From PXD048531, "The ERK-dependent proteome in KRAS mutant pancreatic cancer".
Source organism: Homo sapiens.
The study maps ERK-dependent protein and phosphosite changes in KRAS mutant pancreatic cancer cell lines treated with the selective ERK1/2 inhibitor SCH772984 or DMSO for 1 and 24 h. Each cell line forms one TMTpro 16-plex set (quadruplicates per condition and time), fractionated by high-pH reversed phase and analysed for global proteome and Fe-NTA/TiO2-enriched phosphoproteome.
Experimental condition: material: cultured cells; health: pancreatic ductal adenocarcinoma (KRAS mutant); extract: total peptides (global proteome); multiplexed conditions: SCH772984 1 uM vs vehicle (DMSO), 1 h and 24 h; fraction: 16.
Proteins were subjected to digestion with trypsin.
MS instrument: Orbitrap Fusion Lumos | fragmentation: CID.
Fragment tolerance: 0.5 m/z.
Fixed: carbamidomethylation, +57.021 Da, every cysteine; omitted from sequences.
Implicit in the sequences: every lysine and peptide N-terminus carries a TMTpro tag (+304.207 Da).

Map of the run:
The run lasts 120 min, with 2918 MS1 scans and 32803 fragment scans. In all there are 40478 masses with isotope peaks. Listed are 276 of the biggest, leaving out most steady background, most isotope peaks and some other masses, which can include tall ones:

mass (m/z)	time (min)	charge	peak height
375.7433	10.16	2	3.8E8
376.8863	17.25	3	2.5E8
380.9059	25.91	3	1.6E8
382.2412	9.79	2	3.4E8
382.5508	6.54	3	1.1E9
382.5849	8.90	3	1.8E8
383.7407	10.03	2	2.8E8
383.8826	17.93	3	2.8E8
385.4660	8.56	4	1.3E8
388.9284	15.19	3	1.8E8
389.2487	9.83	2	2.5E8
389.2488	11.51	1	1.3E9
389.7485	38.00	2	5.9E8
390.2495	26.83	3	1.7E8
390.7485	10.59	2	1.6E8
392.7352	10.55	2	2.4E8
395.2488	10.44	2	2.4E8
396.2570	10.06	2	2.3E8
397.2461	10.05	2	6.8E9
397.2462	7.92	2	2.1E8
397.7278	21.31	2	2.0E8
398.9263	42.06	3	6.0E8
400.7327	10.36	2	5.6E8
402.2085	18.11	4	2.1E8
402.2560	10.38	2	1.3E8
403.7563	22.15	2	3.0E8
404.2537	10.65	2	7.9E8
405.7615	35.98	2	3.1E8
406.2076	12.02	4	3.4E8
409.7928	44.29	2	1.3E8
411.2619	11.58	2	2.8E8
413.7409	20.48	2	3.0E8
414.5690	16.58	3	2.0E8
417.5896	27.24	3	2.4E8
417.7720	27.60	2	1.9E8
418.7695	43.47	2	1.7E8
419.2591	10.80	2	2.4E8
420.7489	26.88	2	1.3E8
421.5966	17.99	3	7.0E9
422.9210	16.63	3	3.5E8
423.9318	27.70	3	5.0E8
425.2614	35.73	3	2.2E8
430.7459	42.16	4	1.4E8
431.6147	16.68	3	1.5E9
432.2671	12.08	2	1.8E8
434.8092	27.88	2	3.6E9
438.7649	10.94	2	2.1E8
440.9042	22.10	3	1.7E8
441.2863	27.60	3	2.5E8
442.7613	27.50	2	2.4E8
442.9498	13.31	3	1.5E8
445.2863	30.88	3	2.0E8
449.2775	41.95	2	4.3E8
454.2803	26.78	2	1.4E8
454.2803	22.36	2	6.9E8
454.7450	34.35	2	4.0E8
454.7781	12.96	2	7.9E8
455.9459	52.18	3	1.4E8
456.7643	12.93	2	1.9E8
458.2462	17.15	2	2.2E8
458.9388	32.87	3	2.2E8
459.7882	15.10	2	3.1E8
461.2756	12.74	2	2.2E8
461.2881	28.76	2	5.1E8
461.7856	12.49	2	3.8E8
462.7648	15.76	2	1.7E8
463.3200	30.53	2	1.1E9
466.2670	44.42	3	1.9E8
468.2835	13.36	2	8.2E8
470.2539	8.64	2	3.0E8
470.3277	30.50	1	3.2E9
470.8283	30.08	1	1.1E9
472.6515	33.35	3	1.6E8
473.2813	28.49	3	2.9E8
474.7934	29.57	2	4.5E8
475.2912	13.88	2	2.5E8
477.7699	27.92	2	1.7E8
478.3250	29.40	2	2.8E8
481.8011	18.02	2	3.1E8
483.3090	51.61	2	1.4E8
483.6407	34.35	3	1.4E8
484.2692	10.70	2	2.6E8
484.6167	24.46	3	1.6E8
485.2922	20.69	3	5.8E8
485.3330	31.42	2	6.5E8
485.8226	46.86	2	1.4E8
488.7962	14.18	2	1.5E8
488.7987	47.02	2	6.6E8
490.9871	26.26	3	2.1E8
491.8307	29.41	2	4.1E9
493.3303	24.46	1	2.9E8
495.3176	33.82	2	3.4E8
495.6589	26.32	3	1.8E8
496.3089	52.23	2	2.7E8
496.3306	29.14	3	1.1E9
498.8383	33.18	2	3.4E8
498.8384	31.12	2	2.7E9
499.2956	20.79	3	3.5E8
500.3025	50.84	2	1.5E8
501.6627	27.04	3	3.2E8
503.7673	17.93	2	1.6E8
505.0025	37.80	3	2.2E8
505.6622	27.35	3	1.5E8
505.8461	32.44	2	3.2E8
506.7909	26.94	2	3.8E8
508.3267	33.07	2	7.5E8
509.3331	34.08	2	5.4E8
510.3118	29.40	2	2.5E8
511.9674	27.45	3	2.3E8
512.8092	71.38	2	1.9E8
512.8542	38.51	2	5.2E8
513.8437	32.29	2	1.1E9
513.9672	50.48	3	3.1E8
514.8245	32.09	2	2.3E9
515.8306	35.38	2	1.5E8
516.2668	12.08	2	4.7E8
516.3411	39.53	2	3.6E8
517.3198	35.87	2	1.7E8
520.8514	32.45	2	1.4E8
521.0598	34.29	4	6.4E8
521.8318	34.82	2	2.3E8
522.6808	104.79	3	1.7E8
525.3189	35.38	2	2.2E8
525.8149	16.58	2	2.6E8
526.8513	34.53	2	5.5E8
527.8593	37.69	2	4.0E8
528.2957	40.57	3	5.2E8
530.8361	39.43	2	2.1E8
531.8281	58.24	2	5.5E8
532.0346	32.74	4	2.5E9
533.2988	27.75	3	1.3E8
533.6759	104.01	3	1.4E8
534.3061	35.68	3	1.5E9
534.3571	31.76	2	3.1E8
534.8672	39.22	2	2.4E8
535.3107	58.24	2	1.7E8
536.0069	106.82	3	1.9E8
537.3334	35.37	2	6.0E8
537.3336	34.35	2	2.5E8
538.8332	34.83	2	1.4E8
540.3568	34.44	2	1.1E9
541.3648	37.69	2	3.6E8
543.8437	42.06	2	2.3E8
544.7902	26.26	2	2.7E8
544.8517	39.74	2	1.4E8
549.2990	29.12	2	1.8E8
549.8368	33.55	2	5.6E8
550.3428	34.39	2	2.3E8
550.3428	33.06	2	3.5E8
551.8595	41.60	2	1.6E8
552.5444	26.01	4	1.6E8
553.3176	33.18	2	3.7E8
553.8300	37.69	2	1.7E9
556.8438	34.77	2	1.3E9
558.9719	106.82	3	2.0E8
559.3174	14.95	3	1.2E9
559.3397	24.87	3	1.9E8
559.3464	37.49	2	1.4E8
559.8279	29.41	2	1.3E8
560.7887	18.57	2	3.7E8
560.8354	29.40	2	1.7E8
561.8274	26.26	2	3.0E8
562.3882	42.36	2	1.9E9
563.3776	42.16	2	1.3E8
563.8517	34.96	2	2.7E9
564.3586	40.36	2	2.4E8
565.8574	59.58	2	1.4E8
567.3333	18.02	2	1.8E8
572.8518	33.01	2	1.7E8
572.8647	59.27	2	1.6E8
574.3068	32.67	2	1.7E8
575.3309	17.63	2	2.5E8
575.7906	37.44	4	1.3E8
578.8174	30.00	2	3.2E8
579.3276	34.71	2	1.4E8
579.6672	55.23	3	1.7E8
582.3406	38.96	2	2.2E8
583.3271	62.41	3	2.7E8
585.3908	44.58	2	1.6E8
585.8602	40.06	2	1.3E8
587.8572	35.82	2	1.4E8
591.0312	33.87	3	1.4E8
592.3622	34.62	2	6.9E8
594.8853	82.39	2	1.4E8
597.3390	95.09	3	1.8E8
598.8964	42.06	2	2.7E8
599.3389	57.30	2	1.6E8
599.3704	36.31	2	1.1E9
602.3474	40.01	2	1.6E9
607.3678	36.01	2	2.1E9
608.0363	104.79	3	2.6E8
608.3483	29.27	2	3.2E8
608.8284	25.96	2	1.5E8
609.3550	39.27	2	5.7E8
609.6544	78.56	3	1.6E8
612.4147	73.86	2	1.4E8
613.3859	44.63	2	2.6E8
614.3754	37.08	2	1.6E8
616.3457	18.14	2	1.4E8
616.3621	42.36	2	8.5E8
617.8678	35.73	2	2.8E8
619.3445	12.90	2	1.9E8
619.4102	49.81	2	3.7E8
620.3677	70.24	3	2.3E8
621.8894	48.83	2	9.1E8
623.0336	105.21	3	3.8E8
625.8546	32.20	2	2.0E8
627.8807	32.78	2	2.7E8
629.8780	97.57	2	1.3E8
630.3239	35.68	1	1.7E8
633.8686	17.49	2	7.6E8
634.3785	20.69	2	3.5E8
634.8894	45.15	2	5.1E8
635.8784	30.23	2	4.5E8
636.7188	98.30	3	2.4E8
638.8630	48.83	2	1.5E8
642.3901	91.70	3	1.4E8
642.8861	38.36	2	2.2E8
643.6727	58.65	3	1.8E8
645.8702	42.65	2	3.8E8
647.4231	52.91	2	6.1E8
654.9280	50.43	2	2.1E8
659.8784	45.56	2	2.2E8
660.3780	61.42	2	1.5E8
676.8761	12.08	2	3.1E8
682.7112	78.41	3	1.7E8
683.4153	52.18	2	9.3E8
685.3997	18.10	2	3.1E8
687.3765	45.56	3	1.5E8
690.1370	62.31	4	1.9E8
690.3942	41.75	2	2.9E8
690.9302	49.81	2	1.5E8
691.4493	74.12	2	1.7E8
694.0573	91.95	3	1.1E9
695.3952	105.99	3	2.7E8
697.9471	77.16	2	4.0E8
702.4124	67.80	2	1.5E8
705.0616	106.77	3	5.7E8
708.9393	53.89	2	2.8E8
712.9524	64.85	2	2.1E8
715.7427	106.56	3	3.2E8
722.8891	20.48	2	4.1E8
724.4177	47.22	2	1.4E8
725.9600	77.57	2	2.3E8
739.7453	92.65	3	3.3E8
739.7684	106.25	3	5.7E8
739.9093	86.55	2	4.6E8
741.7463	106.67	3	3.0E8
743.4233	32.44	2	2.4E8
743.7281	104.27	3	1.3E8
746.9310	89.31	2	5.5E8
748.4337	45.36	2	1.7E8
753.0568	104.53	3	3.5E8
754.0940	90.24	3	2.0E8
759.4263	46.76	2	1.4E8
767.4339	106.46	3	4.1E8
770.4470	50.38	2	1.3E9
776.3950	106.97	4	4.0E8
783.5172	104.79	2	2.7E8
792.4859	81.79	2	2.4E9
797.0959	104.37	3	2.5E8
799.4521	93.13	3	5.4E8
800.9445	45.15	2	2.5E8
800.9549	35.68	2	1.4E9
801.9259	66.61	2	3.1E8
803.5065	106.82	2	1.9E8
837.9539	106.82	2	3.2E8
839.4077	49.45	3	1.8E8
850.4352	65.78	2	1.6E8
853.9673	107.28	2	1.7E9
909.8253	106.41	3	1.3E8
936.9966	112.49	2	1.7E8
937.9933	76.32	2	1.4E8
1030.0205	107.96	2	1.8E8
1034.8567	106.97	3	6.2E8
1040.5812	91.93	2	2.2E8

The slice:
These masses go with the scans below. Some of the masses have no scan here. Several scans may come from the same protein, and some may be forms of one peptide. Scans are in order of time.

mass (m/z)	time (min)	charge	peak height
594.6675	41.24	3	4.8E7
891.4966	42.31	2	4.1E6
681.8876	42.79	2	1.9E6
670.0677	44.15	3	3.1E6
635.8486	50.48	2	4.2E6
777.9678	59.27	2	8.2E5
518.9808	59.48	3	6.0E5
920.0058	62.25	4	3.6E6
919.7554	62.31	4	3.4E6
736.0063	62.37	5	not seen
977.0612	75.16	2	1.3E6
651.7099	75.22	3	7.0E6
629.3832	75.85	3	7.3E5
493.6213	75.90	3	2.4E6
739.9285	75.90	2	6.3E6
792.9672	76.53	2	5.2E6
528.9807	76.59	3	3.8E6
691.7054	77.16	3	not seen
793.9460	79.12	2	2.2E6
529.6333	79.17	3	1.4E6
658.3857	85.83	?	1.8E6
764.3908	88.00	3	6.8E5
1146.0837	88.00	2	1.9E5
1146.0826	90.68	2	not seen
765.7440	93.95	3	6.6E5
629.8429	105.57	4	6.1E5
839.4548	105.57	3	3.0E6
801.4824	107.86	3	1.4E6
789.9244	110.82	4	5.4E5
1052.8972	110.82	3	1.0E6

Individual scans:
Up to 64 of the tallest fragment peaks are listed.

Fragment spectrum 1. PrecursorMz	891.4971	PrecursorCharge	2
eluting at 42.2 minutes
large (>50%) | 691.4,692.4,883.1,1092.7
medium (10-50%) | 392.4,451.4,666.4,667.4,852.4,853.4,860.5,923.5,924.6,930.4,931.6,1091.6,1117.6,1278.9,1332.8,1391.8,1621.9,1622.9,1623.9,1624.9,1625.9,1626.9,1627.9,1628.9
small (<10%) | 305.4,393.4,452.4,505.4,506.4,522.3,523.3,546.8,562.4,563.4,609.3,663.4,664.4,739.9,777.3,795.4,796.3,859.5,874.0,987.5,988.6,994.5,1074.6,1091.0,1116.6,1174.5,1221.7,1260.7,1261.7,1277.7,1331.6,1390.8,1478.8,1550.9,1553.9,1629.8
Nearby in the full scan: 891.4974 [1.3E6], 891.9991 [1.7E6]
Best match: SLGEPAAGEGSAK (confidence 99%)
Protein: Ribonuclease P protein subunit p25 (RPP25, Q9BUL9)
Matched peaks:
mz,ion
691.4,b4
1091.6,y9
666.4,y4
451.4,y1
852.4,y6
392.4,b1
923.5,y7
930.4,b7
859.5,b6
505.4,b2
522.3,y2
1116.6,b9
562.4,b3
663.4,a4
1277.7,y11
452.4,y1 isotope
506.4,b2 isotope
609.3,y3
1331.6,b12
987.5,b8
523.3,y2 isotope
795.4,y5
1074.6,y9-NH3
393.4,b1 isotope
994.5,y8
1390.8,y12

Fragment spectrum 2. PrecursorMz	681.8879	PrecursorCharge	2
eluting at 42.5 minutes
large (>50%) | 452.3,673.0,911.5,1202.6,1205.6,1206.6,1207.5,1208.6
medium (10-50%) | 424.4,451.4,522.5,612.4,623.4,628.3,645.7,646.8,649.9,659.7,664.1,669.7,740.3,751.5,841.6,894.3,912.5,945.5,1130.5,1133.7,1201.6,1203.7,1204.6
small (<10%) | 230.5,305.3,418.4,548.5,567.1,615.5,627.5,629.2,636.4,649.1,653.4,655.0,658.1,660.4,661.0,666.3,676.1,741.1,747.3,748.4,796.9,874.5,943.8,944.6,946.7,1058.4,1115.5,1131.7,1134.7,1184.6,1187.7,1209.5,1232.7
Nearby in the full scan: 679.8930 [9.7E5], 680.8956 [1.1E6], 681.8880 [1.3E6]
Best match: FCGATAK (confidence 99%)
Protein: Adhesion G-protein coupled receptor G6 (ADGRG6, Q86SQ4)
Matched peaks:
mz,ion
673.0,parent-H2O++
911.5,y6
452.3,b1
451.4,y1
740.3,b4
623.4,y3
612.4,b2
751.5,y5
522.5,y2
841.6,b5
424.4,a1
741.1,b4 isotope

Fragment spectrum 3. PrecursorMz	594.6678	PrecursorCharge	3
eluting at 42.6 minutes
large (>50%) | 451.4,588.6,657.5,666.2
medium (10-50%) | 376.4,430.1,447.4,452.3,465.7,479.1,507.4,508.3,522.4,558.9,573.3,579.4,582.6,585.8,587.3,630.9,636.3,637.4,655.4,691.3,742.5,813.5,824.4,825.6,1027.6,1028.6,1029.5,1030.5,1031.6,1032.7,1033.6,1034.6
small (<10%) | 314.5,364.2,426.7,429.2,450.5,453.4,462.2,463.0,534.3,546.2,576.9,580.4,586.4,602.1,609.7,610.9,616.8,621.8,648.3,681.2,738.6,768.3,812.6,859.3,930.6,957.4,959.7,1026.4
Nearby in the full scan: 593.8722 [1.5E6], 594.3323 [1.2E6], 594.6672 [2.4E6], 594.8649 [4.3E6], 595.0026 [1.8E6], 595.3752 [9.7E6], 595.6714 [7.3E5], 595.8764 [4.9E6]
The same neutral mass as scan 1, in a different charge state and at about the same time. The peaks in common include that scan's b4, b6, b7, y1 and y2.
Best match: SLGEPAAGEGSAK (confidence 99%)
Protein: Ribonuclease P protein subunit p25 (RPP25, Q9BUL9)
Matched peaks:
mz,ion
588.6,parent-H2O+++
657.5,b12-H2O++
451.4,y1
666.2,y4 or b12++
558.9,b9++
630.9,b11++
522.4,y2
465.7,b7++
430.1,b6++
691.3,b4
587.3,b10++
452.3,y1 isotope
621.8,b11-H2O++
534.3,a3
648.3,y4-H2O
426.7,y6++
364.2,a1
930.6,b7
859.3,b6
546.2,y9++
462.2,y7++

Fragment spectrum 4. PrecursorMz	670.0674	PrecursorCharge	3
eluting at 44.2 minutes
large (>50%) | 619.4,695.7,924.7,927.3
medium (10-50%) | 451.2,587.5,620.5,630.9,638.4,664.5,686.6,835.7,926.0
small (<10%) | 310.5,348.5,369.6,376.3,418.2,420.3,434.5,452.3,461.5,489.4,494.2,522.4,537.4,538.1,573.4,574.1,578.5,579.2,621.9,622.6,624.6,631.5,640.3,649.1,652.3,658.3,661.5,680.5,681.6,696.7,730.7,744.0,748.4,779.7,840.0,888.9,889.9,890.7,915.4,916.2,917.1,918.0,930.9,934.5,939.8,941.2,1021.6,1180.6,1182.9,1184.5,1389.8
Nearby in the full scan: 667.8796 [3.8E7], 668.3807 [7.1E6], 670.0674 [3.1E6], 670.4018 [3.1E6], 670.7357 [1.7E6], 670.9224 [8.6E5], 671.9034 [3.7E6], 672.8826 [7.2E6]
Best match: KYSSVSEPAK (confidence 99%)
Protein: Phospholipase A-2-activating protein (PLAA, Q9Y263)
Matched peaks:
mz,ion
695.7,b7++
619.4,y3
587.5,b5++
686.6,b7-H2O++
620.5,y3 isotope
664.5,parent-H2O+++
451.2,y1
835.7,y5
630.9,b6++
538.1,b4++
779.7,b9++
748.4,y4
522.4,y2
452.3,y1 isotope
744.0,b8++
578.5,b5-H2O++
310.5,y3++
1389.8,b7
934.5,y6
1021.6,y7

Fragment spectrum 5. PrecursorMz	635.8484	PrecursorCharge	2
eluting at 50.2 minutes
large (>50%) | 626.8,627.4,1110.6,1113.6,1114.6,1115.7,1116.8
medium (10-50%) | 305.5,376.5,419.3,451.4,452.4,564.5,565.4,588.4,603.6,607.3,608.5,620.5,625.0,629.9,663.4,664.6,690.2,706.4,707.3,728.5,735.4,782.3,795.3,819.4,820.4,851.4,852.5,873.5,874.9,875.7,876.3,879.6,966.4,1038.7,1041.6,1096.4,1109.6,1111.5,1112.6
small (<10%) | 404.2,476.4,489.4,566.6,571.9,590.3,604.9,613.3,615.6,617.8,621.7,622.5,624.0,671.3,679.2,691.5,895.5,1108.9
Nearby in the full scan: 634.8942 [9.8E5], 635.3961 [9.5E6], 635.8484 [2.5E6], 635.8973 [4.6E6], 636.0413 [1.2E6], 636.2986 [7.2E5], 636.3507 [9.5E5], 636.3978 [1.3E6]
Best match: AIVFSGCGR (confidence 90%)
Protein: Ribonuclease P protein subunit p25 (RPP25, Q9BUL9)
Matched peaks:
mz,ion
626.8,parent-H2O++
588.4,b3
376.5,b1
782.3,y7
879.6,b6
1096.4,b8
735.4,b4
895.5,y8
489.4,b2

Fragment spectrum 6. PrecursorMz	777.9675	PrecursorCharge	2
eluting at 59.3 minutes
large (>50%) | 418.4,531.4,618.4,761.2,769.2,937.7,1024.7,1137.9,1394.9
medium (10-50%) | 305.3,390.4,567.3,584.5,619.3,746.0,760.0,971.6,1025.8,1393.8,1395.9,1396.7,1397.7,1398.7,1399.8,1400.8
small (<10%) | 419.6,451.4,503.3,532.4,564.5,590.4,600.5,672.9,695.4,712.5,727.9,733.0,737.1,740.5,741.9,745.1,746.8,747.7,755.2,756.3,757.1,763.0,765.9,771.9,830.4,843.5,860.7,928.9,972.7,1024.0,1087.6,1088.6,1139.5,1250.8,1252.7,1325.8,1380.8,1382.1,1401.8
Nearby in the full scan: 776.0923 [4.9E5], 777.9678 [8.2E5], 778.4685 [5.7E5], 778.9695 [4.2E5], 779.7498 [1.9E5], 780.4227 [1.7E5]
Best match: LLSPQQPALQR (confidence 99%)
Protein: Myocyte-specific enhancer factor 2D (MEF2D, Q14814)
Matched peaks:
mz,ion
1137.9,y10
937.7,y8
769.2,parent-H2O++
1024.7,y9
618.4,b3
418.4,b1
531.4,b2
971.6,b6
584.5,y5
390.4,a1
567.3,y5-NH3
1025.8,y9 isotope
619.3,b3 isotope
600.5,b3-H2O
1252.7,b9
712.5,y6
843.5,b5
1380.8,b10
695.4,y6-NH3
532.4,b2 isotope
590.4,a3
419.6,b1 isotope
972.7,b6 isotope

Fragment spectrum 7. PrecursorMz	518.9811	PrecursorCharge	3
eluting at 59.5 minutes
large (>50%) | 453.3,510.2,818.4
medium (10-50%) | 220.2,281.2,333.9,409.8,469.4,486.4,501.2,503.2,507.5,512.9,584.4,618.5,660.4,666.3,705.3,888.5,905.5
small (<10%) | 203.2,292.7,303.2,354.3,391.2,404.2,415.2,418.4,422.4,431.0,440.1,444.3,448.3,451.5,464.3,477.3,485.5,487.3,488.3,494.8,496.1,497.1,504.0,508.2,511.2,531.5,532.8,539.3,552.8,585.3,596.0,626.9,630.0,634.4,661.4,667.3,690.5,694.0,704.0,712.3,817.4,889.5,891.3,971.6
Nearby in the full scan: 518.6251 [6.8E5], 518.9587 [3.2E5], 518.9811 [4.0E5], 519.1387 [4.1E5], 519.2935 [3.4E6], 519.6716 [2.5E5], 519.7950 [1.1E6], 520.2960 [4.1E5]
The same neutral mass as scan 6, in a different charge state and at about the same time. Recurring here: that scan's b1, b2, b3, b6, y5 and y6.
Best match: LLSPQQPALQR (confidence 99%)
Protein: Myocyte-specific enhancer factor 2D (MEF2D, Q14814)
Matched peaks:
mz,ion
503.2,a2
512.9,y9++
469.4,y8++
486.4,b6++
584.4,y5
618.5,b3
531.5,b2
712.3,y6
292.7,y5++
418.4,b1
303.2,y2
585.3,y5 isotope
971.6,b6

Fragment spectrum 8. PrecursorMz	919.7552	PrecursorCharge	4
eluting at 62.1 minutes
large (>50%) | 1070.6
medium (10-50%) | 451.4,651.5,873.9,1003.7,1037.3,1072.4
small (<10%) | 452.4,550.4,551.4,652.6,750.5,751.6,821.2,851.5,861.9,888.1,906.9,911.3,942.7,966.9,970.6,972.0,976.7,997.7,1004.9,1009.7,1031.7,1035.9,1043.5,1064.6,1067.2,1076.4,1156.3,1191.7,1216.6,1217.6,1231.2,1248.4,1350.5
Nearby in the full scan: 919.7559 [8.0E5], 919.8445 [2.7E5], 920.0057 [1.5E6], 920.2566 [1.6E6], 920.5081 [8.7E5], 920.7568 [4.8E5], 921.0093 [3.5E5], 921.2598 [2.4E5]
Best match: AQGPAASAEEPKPVEAPAANSDQTVTVK (confidence 90%)
Protein: Brain acid soluble protein 1 (BASP1, P80723)
Matched peaks:
mz,ion
1070.6,b9-NH3
451.4,y1
873.9,b12++
651.5,y3
972.0,b14++
452.4,y1 isotope
550.4,y2
652.6,y3 isotope
750.5,y4
551.4,y2 isotope
751.6,y4 isotope

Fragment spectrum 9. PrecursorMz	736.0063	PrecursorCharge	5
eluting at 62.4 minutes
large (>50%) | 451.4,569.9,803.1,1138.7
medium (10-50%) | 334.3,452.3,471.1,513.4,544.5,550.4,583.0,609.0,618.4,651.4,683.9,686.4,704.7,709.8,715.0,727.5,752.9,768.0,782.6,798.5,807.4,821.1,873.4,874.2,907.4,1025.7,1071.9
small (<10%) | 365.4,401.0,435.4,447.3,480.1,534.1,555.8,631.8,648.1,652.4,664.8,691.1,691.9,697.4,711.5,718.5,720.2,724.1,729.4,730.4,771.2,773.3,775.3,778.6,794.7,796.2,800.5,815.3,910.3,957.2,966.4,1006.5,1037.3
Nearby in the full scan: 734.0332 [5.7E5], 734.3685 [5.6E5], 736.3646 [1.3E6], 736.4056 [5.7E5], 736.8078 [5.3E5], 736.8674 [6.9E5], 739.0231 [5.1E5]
Same neutral mass as scan 8, at another charge and at about the same time. Shared peaks include scan 8's b12++, y1, y2 and y3.
Best match: AQGPAASAEEPKPVEAPAANSDQTVTVK (confidence 90%)
Protein: Brain acid soluble protein 1 (BASP1, P80723)
Matched peaks:
mz,ion
451.4,y1
683.9,y10++
651.4,y3
821.1,y18+++
452.3,y1 isotope
550.4,y2
768.0,y12++
1071.9,b16++
544.5,b9++ or b3-NH3
873.4,b12++
966.4,y16++
652.4,y3 isotope
729.4,b5
800.5,b6
711.5,b5-H2O
957.2,y16-H2O++

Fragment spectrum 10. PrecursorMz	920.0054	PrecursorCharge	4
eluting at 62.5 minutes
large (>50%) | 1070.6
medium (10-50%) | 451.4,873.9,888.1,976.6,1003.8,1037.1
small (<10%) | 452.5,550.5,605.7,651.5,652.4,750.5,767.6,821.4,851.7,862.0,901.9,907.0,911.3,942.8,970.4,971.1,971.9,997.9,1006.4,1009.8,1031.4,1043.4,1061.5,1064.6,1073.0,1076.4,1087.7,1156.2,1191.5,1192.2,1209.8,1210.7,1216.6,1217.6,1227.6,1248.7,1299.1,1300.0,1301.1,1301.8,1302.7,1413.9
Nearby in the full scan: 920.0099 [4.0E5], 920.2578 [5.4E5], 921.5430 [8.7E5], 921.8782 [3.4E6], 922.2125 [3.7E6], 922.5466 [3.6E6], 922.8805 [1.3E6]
Best match: AQGPAASAEEPKPVEAPAANSDQTVTVK via the M+1 peak (confidence 80%); else anything else (confidence 20%)
Protein: Brain acid soluble protein 1 (BASP1, P80723), if the peptide is right
Matched peaks:
mz,ion
1070.6,b9-NH3
451.4,y1
873.9,b12++
651.5,y3
550.5,y2
452.5,y1 isotope
652.4,y3 isotope
750.5,y4
971.9,b14++
1191.5,b19++
907.0,y20+++
851.7,y5

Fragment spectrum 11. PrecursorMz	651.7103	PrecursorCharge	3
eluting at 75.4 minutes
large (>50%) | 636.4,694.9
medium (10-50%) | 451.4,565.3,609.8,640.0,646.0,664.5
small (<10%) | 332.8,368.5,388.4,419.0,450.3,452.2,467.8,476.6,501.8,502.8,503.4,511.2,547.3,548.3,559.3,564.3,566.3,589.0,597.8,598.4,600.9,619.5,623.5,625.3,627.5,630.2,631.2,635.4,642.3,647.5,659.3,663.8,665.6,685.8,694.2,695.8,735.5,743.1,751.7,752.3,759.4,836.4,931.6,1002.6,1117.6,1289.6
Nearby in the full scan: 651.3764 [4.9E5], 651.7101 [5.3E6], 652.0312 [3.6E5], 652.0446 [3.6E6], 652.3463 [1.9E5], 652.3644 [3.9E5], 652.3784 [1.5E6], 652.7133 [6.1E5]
Best match: ELVLN[+0.9840]GADTAVNK (confidence 95%)
Protein: Probable E3 ubiquitin-protein ligase HERC4 (HERC4, Q5GLZ8)
Matched peaks:
mz,ion
636.4,b10-H2O++
694.9,b11++
565.3,y2
664.5,y3
609.8,b9++
451.4,y1
600.9,b9-H2O++
759.4,b4
743.1,b12-H2O++
548.3,y2-NH3
566.3,y2 isotope
735.5,y4
559.3,b8++
597.8,y9++
501.8,b7++
589.0,y9-H2O++
1002.6,b7
419.0,y5++
931.6,b6
665.6,y3 isotope

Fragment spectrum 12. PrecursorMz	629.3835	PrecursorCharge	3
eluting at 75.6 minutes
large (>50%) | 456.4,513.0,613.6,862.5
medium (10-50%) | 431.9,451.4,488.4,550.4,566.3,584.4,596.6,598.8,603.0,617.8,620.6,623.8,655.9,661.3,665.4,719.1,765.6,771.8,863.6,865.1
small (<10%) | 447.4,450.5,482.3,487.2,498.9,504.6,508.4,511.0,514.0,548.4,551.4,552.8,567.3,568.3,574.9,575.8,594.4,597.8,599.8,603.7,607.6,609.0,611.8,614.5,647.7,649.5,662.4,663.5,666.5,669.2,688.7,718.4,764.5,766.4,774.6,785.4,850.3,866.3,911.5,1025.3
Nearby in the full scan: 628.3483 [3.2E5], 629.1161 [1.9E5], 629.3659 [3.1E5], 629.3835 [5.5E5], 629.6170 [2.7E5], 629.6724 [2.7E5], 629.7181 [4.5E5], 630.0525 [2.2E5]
Best match: DIAGIHLPTNVK (confidence 99%)
Protein: Protein arginine N-methyltransferase 9 (PRMT9, Q6P2P2)
Matched peaks:
mz,ion
456.4,b6++
513.0,b7++
862.5,y5
613.6,y8++
863.6,y5 isotope
451.4,y1
661.3,b4
603.0,b9-H2O++
431.9,y5++
488.4,y6++
550.4,y2
765.6,y4
774.6,b5
718.4,b11++
911.5,b6
662.4,b4 isotope
766.4,y4 isotope
551.4,y2 isotope

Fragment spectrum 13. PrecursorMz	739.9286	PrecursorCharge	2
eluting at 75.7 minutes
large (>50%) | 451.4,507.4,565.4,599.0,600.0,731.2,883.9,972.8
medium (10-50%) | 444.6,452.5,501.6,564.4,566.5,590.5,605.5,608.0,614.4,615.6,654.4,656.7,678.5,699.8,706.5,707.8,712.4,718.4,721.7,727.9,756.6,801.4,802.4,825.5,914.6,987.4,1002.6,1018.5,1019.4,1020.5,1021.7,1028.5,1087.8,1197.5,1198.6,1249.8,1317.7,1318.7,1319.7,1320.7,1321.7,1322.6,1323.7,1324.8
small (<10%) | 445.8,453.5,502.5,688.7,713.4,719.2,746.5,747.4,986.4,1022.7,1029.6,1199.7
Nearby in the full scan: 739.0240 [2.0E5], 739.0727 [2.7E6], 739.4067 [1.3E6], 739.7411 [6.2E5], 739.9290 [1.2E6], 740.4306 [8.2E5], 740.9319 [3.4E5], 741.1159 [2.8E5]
Best match: SDFFINK (confidence 99%)
Protein: Probable E3 ubiquitin-protein ligase HERC4 (HERC4, Q5GLZ8)
Matched peaks:
mz,ion
451.4,y1
731.2,parent-H2O++
972.8,y5
507.4,b2
565.4,y2
914.6,b5
801.4,b4
1028.5,b6
452.5,y1 isotope
678.5,y3
825.5,y4
654.4,b3
802.4,b4 isotope
1087.8,y6
566.5,y2 isotope
1029.6,b6 isotope

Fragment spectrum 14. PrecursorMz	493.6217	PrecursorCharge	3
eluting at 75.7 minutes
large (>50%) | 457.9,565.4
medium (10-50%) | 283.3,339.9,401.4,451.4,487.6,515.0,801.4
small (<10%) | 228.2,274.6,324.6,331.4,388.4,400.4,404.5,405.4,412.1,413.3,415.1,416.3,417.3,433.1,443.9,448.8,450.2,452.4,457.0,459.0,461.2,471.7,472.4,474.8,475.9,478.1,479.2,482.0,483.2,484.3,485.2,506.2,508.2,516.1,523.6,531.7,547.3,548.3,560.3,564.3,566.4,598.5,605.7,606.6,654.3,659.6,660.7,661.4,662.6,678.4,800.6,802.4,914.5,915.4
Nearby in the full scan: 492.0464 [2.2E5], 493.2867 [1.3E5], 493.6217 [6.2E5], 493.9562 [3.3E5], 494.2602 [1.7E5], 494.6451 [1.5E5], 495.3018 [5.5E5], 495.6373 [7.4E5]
Same neutral mass as scan 13, in a different charge state and at about the same time. Shared peaks include that scan's b3, b4, b5, y1, y2 and y3.
Best match: SDFFINK (confidence 85%); else anything else (confidence 15%)
Protein: Probable E3 ubiquitin-protein ligase HERC4 (HERC4, Q5GLZ8)
Matched peaks:
mz,ion
457.9,b5++
565.4,y2
801.4,b4
487.6,parent-H2O+++
339.9,y3++
451.4,y1
283.3,y2++
401.4,b4++
515.0,b6++
566.4,y2 isotope
802.4,b4 isotope
914.5,b5
548.3,y2-NH3
654.3,b3
413.3,y4++
452.4,y1 isotope
678.4,y3
479.2,a2
915.4,b5 isotope

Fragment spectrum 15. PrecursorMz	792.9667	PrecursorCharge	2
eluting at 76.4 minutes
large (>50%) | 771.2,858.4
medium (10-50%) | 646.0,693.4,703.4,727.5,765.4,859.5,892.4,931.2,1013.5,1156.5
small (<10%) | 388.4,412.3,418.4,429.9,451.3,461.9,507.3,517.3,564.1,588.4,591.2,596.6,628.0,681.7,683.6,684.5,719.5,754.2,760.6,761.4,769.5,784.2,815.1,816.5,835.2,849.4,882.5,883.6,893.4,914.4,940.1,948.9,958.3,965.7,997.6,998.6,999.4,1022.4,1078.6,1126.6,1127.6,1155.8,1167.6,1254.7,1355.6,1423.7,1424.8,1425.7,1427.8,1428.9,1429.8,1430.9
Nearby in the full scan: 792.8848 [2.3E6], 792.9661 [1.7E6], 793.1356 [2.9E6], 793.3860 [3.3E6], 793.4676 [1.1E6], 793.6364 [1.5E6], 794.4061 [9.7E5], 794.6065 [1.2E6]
Best match: LGLDICSAK (confidence 90%)
Protein: Trans-3-hydroxy-L-proline dehydratase (L3HYPDH, Q96EM0)
Matched peaks:
mz,ion
703.4,b4
784.2,parent-H2O++
882.5,y5
1167.6,y8
883.6,y5 isotope
418.4,b1
769.5,y4
997.6,y6
816.5,b5
451.3,y1
588.4,b3
998.6,y6 isotope

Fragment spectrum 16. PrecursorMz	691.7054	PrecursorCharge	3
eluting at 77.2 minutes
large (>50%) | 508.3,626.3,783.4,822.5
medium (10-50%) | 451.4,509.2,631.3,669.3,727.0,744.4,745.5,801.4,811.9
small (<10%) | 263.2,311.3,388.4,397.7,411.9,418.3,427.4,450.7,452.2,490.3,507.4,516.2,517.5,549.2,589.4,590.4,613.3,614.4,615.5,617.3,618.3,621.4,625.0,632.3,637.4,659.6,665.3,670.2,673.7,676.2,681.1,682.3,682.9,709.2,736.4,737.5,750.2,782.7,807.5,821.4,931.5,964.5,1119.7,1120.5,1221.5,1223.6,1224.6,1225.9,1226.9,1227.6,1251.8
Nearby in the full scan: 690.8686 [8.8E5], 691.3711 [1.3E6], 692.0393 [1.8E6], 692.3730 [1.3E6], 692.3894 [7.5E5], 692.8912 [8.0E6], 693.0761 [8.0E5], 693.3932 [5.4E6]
Best match: PM[+15.9949]CIPPSYADLGK (confidence 95%)
Protein: Non-selective voltage-gated ion channel VDAC2 (VDAC2, P45880)
Matched peaks:
mz,ion
822.5,b4
508.3,y2
783.4,b11++
626.3,y9++
451.4,y1
811.9,b12++
727.0,b10++
669.3,b9++
509.2,y2 isotope
625.0,b8-H2O++
736.4,y4
617.3,y9-H2O++
682.9,y10++
621.4,y3
1251.8,y9
807.5,y5
452.2,y1 isotope
549.2,b2
737.5,y4 isotope

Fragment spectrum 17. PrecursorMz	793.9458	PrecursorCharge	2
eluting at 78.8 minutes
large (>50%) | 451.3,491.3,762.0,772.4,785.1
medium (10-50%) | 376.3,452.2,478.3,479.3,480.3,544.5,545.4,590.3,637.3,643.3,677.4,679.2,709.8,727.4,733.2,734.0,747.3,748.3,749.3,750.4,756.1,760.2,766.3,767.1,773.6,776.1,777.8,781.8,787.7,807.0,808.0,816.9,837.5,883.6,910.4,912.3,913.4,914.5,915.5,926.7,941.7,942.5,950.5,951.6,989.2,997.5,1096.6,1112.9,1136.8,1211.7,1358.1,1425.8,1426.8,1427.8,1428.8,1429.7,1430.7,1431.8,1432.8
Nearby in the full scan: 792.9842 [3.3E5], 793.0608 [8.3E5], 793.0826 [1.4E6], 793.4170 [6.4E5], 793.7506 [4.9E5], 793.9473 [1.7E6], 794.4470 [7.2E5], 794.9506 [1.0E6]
Best match: ADVSCLWK (confidence 99%)
Protein: Superkiller complex protein 3 (SKIC3, Q6PGP7)
Matched peaks:
mz,ion
451.3,y1
785.1,parent-H2O++
491.3,b2
950.5,b6
1096.6,y6
637.3,y2
951.6,b6 isotope
997.5,y5
590.3,b3
677.4,b4
1211.7,y7
837.5,b5
376.3,b1
452.2,y1 isotope

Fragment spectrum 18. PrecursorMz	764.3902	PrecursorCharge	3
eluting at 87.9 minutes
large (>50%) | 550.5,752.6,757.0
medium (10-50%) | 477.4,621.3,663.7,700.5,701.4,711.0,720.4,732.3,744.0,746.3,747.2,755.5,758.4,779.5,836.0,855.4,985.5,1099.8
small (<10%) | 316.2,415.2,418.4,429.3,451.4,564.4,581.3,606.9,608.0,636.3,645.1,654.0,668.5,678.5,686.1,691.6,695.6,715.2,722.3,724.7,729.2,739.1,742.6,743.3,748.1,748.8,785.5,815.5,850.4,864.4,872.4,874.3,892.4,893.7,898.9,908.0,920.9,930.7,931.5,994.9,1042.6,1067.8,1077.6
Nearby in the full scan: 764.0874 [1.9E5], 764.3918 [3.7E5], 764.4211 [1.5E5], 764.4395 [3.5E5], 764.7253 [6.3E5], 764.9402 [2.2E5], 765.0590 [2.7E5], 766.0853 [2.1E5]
Best match: IYSFGLGGN[+0.9840]GQLGTGSTSNR (confidence 98%)
Protein: Probable E3 ubiquitin-protein ligase HERC4 (HERC4, Q5GLZ8)
Matched peaks:
mz,ion
550.5,b8++
757.0,b12++
779.5,y8
700.5,b11++
621.3,y6
1099.8,b8
836.0,b14++
985.5,b6
477.4,y4
564.4,y5
892.4,y9
722.3,y7
654.0,y14++
1077.6,y11
815.5,b4
908.0,b16++
1042.6,b7
739.1,y16++
418.4,b1
581.3,b2
668.5,b3

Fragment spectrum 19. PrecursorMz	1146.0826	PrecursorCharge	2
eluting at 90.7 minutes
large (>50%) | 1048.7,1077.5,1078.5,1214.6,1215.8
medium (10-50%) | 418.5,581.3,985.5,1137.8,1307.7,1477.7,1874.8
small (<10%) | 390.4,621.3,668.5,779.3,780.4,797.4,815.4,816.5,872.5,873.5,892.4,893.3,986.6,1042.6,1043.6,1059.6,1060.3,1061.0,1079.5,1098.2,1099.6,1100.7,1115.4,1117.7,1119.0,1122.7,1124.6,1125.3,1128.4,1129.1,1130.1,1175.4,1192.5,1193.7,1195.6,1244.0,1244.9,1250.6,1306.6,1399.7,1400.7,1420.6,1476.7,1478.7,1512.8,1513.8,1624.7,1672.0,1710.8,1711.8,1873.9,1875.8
Same neutral mass as scan 18, at another charge, but 3 min later. Shared peaks include that scan's b4, b6, b7, b8, y6, y8, y9 and y11.
Best match: IYSFGLGGN[+0.9840]GQLGTGSTSNR (confidence 99%)
Protein: Probable E3 ubiquitin-protein ligase HERC4 (HERC4, Q5GLZ8)
Matched peaks:
mz,ion
1077.5,y11
1214.6,b9
1137.8,parent-NH3++
985.5,b6
581.3,b2
872.5,b5
986.6,b6 isotope
815.4,b4
779.3,y8
668.5,b3
1099.6,b8
1306.6,y14
797.4,b4-H2O
1476.7,y16
1192.5,y12
1042.6,b7
1059.6,y11-H2O
816.5,b4 isotope
873.5,b5 isotope
390.4,a1
780.4,y8 isotope
892.4,y9
1873.9,y19
621.3,y6
1512.8,b12
1399.7,b11
1175.4,y12-NH3

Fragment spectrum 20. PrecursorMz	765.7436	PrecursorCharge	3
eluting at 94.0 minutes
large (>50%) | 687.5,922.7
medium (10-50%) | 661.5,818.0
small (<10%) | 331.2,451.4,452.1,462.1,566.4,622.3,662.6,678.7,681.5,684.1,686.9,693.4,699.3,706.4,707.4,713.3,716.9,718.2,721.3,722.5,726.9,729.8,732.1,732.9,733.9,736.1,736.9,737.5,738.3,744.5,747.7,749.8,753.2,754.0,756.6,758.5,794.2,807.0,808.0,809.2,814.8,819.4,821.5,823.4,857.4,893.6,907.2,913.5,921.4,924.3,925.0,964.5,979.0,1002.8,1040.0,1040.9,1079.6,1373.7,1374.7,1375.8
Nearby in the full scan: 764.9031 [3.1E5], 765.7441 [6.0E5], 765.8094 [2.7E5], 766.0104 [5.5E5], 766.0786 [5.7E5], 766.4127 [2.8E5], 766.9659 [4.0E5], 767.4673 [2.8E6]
Best match: IEEFVPPDENCPLK (confidence 90%)
Protein: ATP-dependent DNA helicase Q5 (RECQL5, O94762)
Matched peaks:
mz,ion
687.5,y9++
922.7,b5
818.0,b11++
661.5,y3
451.4,y1
736.9,y10++
331.2,y3++
823.4,b4
1373.7,y9
662.6,y3 isotope
1374.7,y9 isotope

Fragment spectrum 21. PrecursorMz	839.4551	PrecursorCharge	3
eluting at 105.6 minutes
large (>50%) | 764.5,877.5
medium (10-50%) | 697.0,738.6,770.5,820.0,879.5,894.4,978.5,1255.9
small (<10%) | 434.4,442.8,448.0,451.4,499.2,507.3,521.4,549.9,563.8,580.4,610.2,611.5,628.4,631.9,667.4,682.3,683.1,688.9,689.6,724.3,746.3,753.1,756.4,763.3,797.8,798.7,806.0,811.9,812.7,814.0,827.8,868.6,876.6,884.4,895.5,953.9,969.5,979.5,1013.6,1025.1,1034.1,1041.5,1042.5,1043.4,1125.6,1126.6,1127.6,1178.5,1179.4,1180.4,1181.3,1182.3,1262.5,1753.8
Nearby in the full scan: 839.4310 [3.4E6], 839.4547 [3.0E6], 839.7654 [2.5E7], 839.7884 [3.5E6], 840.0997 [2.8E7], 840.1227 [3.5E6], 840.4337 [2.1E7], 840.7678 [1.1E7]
Best match: HGYPLIIYDVFPDACK (confidence 99%)
Protein: 3-hydroxyisobutyrate dehydrogenase, mitochondrial (HIBADH, P31937)
Matched peaks:
mz,ion
877.5,y5-NH3
879.5,y12++
1255.9,y8
894.4,y5
738.6,b10++
811.9,b11++
451.4,y1
688.9,b9++
895.5,y5 isotope
448.0,y5++
682.3,y3
521.4,y6++
1041.5,y6
611.5,y2

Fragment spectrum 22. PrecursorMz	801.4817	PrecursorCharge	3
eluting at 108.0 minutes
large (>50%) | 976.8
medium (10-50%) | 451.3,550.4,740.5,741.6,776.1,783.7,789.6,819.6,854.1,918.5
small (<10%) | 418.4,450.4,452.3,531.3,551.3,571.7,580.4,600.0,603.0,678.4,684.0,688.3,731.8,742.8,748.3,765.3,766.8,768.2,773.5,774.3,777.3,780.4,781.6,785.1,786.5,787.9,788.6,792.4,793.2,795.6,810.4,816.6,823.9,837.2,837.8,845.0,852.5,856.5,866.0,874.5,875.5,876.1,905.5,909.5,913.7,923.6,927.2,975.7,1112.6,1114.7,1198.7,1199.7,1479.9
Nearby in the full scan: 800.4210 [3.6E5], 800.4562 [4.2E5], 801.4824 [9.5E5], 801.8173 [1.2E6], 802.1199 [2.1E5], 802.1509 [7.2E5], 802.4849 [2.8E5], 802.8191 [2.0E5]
Best match: LLPLPSCLPALASSQVK (confidence 99%)
Protein: R3H domain-containing protein 4 (R3HDM4, Q96D70)
Matched peaks:
mz,ion
976.8,b16++
451.3,y1
550.4,y2
776.1,b12++
740.5,b11++
918.5,b15-H2O++ or b15-NH3++
854.1,b14-H2O++
819.6,b13++
684.0,b10++
1198.7,b8
852.5,y5
927.2,b15++
678.4,y3
452.3,y1 isotope
531.3,b2
551.3,y2 isotope
600.0,b8++
603.0,y9++
923.6,y6
418.4,b1
1199.7,b8 isotope
905.5,y6-H2O
1479.9,b11

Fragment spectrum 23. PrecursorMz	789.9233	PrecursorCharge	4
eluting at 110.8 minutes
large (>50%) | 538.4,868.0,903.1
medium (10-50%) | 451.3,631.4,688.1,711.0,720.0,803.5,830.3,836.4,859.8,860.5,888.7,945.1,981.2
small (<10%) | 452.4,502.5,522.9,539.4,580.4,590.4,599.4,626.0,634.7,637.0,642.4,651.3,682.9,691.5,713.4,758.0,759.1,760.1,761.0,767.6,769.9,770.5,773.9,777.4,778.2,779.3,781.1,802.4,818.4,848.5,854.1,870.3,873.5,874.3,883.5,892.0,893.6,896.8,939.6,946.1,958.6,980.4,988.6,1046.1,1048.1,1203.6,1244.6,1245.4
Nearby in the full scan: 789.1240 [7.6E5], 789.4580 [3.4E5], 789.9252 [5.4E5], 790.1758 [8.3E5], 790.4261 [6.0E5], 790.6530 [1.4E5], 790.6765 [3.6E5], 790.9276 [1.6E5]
Best match: EPTTESLQALCALGLAMQDATLSK (confidence 90%)
Protein: Superkiller complex protein 3 (SKIC3, Q6PGP7)
Matched peaks:
mz,ion
538.4,y2
451.3,y1
888.7,b14++
945.1,b15++
859.8,b13++
688.1,b10++
720.0,y11++
631.4,b9++
980.4,b16++
539.4,y2 isotope
452.4,y1 isotope
892.0,y14++
1048.1,y17++

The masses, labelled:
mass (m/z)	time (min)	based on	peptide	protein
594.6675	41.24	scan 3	SLGEPAAGEGSAK	RPP25
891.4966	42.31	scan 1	SLGEPAAGEGSAK	RPP25
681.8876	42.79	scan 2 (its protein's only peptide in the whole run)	FCGATAK	ADGRG6 (rests on one peptide)
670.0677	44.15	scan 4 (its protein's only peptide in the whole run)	KYSSVSEPAK	PLAA (rests on one peptide)
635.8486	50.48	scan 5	AIVFSGCGR	RPP25
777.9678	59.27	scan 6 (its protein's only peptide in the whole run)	LLSPQQPALQR	MEF2D (rests on one peptide)
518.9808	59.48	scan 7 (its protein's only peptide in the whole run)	LLSPQQPALQR	MEF2D (rests on one peptide)
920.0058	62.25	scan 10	AQGPAASAEEPKPVEAPAANSDQTVTVK via the M+1 peak (uncertain)	BASP1, if the peptide is right
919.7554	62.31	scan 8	AQGPAASAEEPKPVEAPAANSDQTVTVK	BASP1
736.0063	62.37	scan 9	AQGPAASAEEPKPVEAPAANSDQTVTVK	BASP1
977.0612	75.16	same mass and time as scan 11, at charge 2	ELVLN[+0.9840]GADTAVNK	HERC4
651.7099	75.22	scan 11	ELVLN[+0.9840]GADTAVNK	HERC4
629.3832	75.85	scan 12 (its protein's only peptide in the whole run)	DIAGIHLPTNVK	PRMT9 (rests on one peptide)
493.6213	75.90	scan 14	SDFFINK	HERC4
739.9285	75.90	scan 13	SDFFINK	HERC4
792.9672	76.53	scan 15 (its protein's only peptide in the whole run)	LGLDICSAK	L3HYPDH (rests on one peptide)
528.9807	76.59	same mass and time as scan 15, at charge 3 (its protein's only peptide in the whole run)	LGLDICSAK	L3HYPDH (rests on one peptide)
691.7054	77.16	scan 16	PM[+15.9949]CIPPSYADLGK	VDAC2
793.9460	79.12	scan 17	ADVSCLWK	SKIC3
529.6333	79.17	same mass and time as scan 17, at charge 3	ADVSCLWK	SKIC3
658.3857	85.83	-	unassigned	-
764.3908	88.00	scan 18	IYSFGLGGN[+0.9840]GQLGTGSTSNR	HERC4
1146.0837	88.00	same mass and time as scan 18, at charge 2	IYSFGLGGN[+0.9840]GQLGTGSTSNR	HERC4
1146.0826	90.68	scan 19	IYSFGLGGN[+0.9840]GQLGTGSTSNR	HERC4
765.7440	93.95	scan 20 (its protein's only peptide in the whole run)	IEEFVPPDENCPLK	RECQL5 (rests on one peptide)
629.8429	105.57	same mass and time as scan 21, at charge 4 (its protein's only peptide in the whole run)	HGYPLIIYDVFPDACK	HIBADH (rests on one peptide)
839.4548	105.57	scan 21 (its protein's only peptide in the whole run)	HGYPLIIYDVFPDACK	HIBADH (rests on one peptide)
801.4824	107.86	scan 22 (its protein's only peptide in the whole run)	LLPLPSCLPALASSQVK	R3HDM4 (rests on one peptide)
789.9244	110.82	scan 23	EPTTESLQALCALGLAMQDATLSK	SKIC3
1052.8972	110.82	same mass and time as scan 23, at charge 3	EPTTESLQALCALGLAMQDATLSK	SKIC3

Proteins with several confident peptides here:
- Scans 1, 3 and 5: 2 peptides of Ribonuclease P protein subunit p25 (RPP25, Q9BUL9). These scans cover residues 64-72 and 172-184 of its 199 residues.
- Scans 11, 13, 14, 18 and 19: 3 peptides of Probable E3 ubiquitin-protein ligase HERC4 (HERC4, Q5GLZ8). These scans cover residues 28-34, 316-335 and 878-890 of its 1057 residues.
- Scans 17 and 23: 2 peptides of Superkiller complex protein 3 (SKIC3, Q6PGP7). These scans cover residues 711-718 and 1119-1142 of its 1564 residues.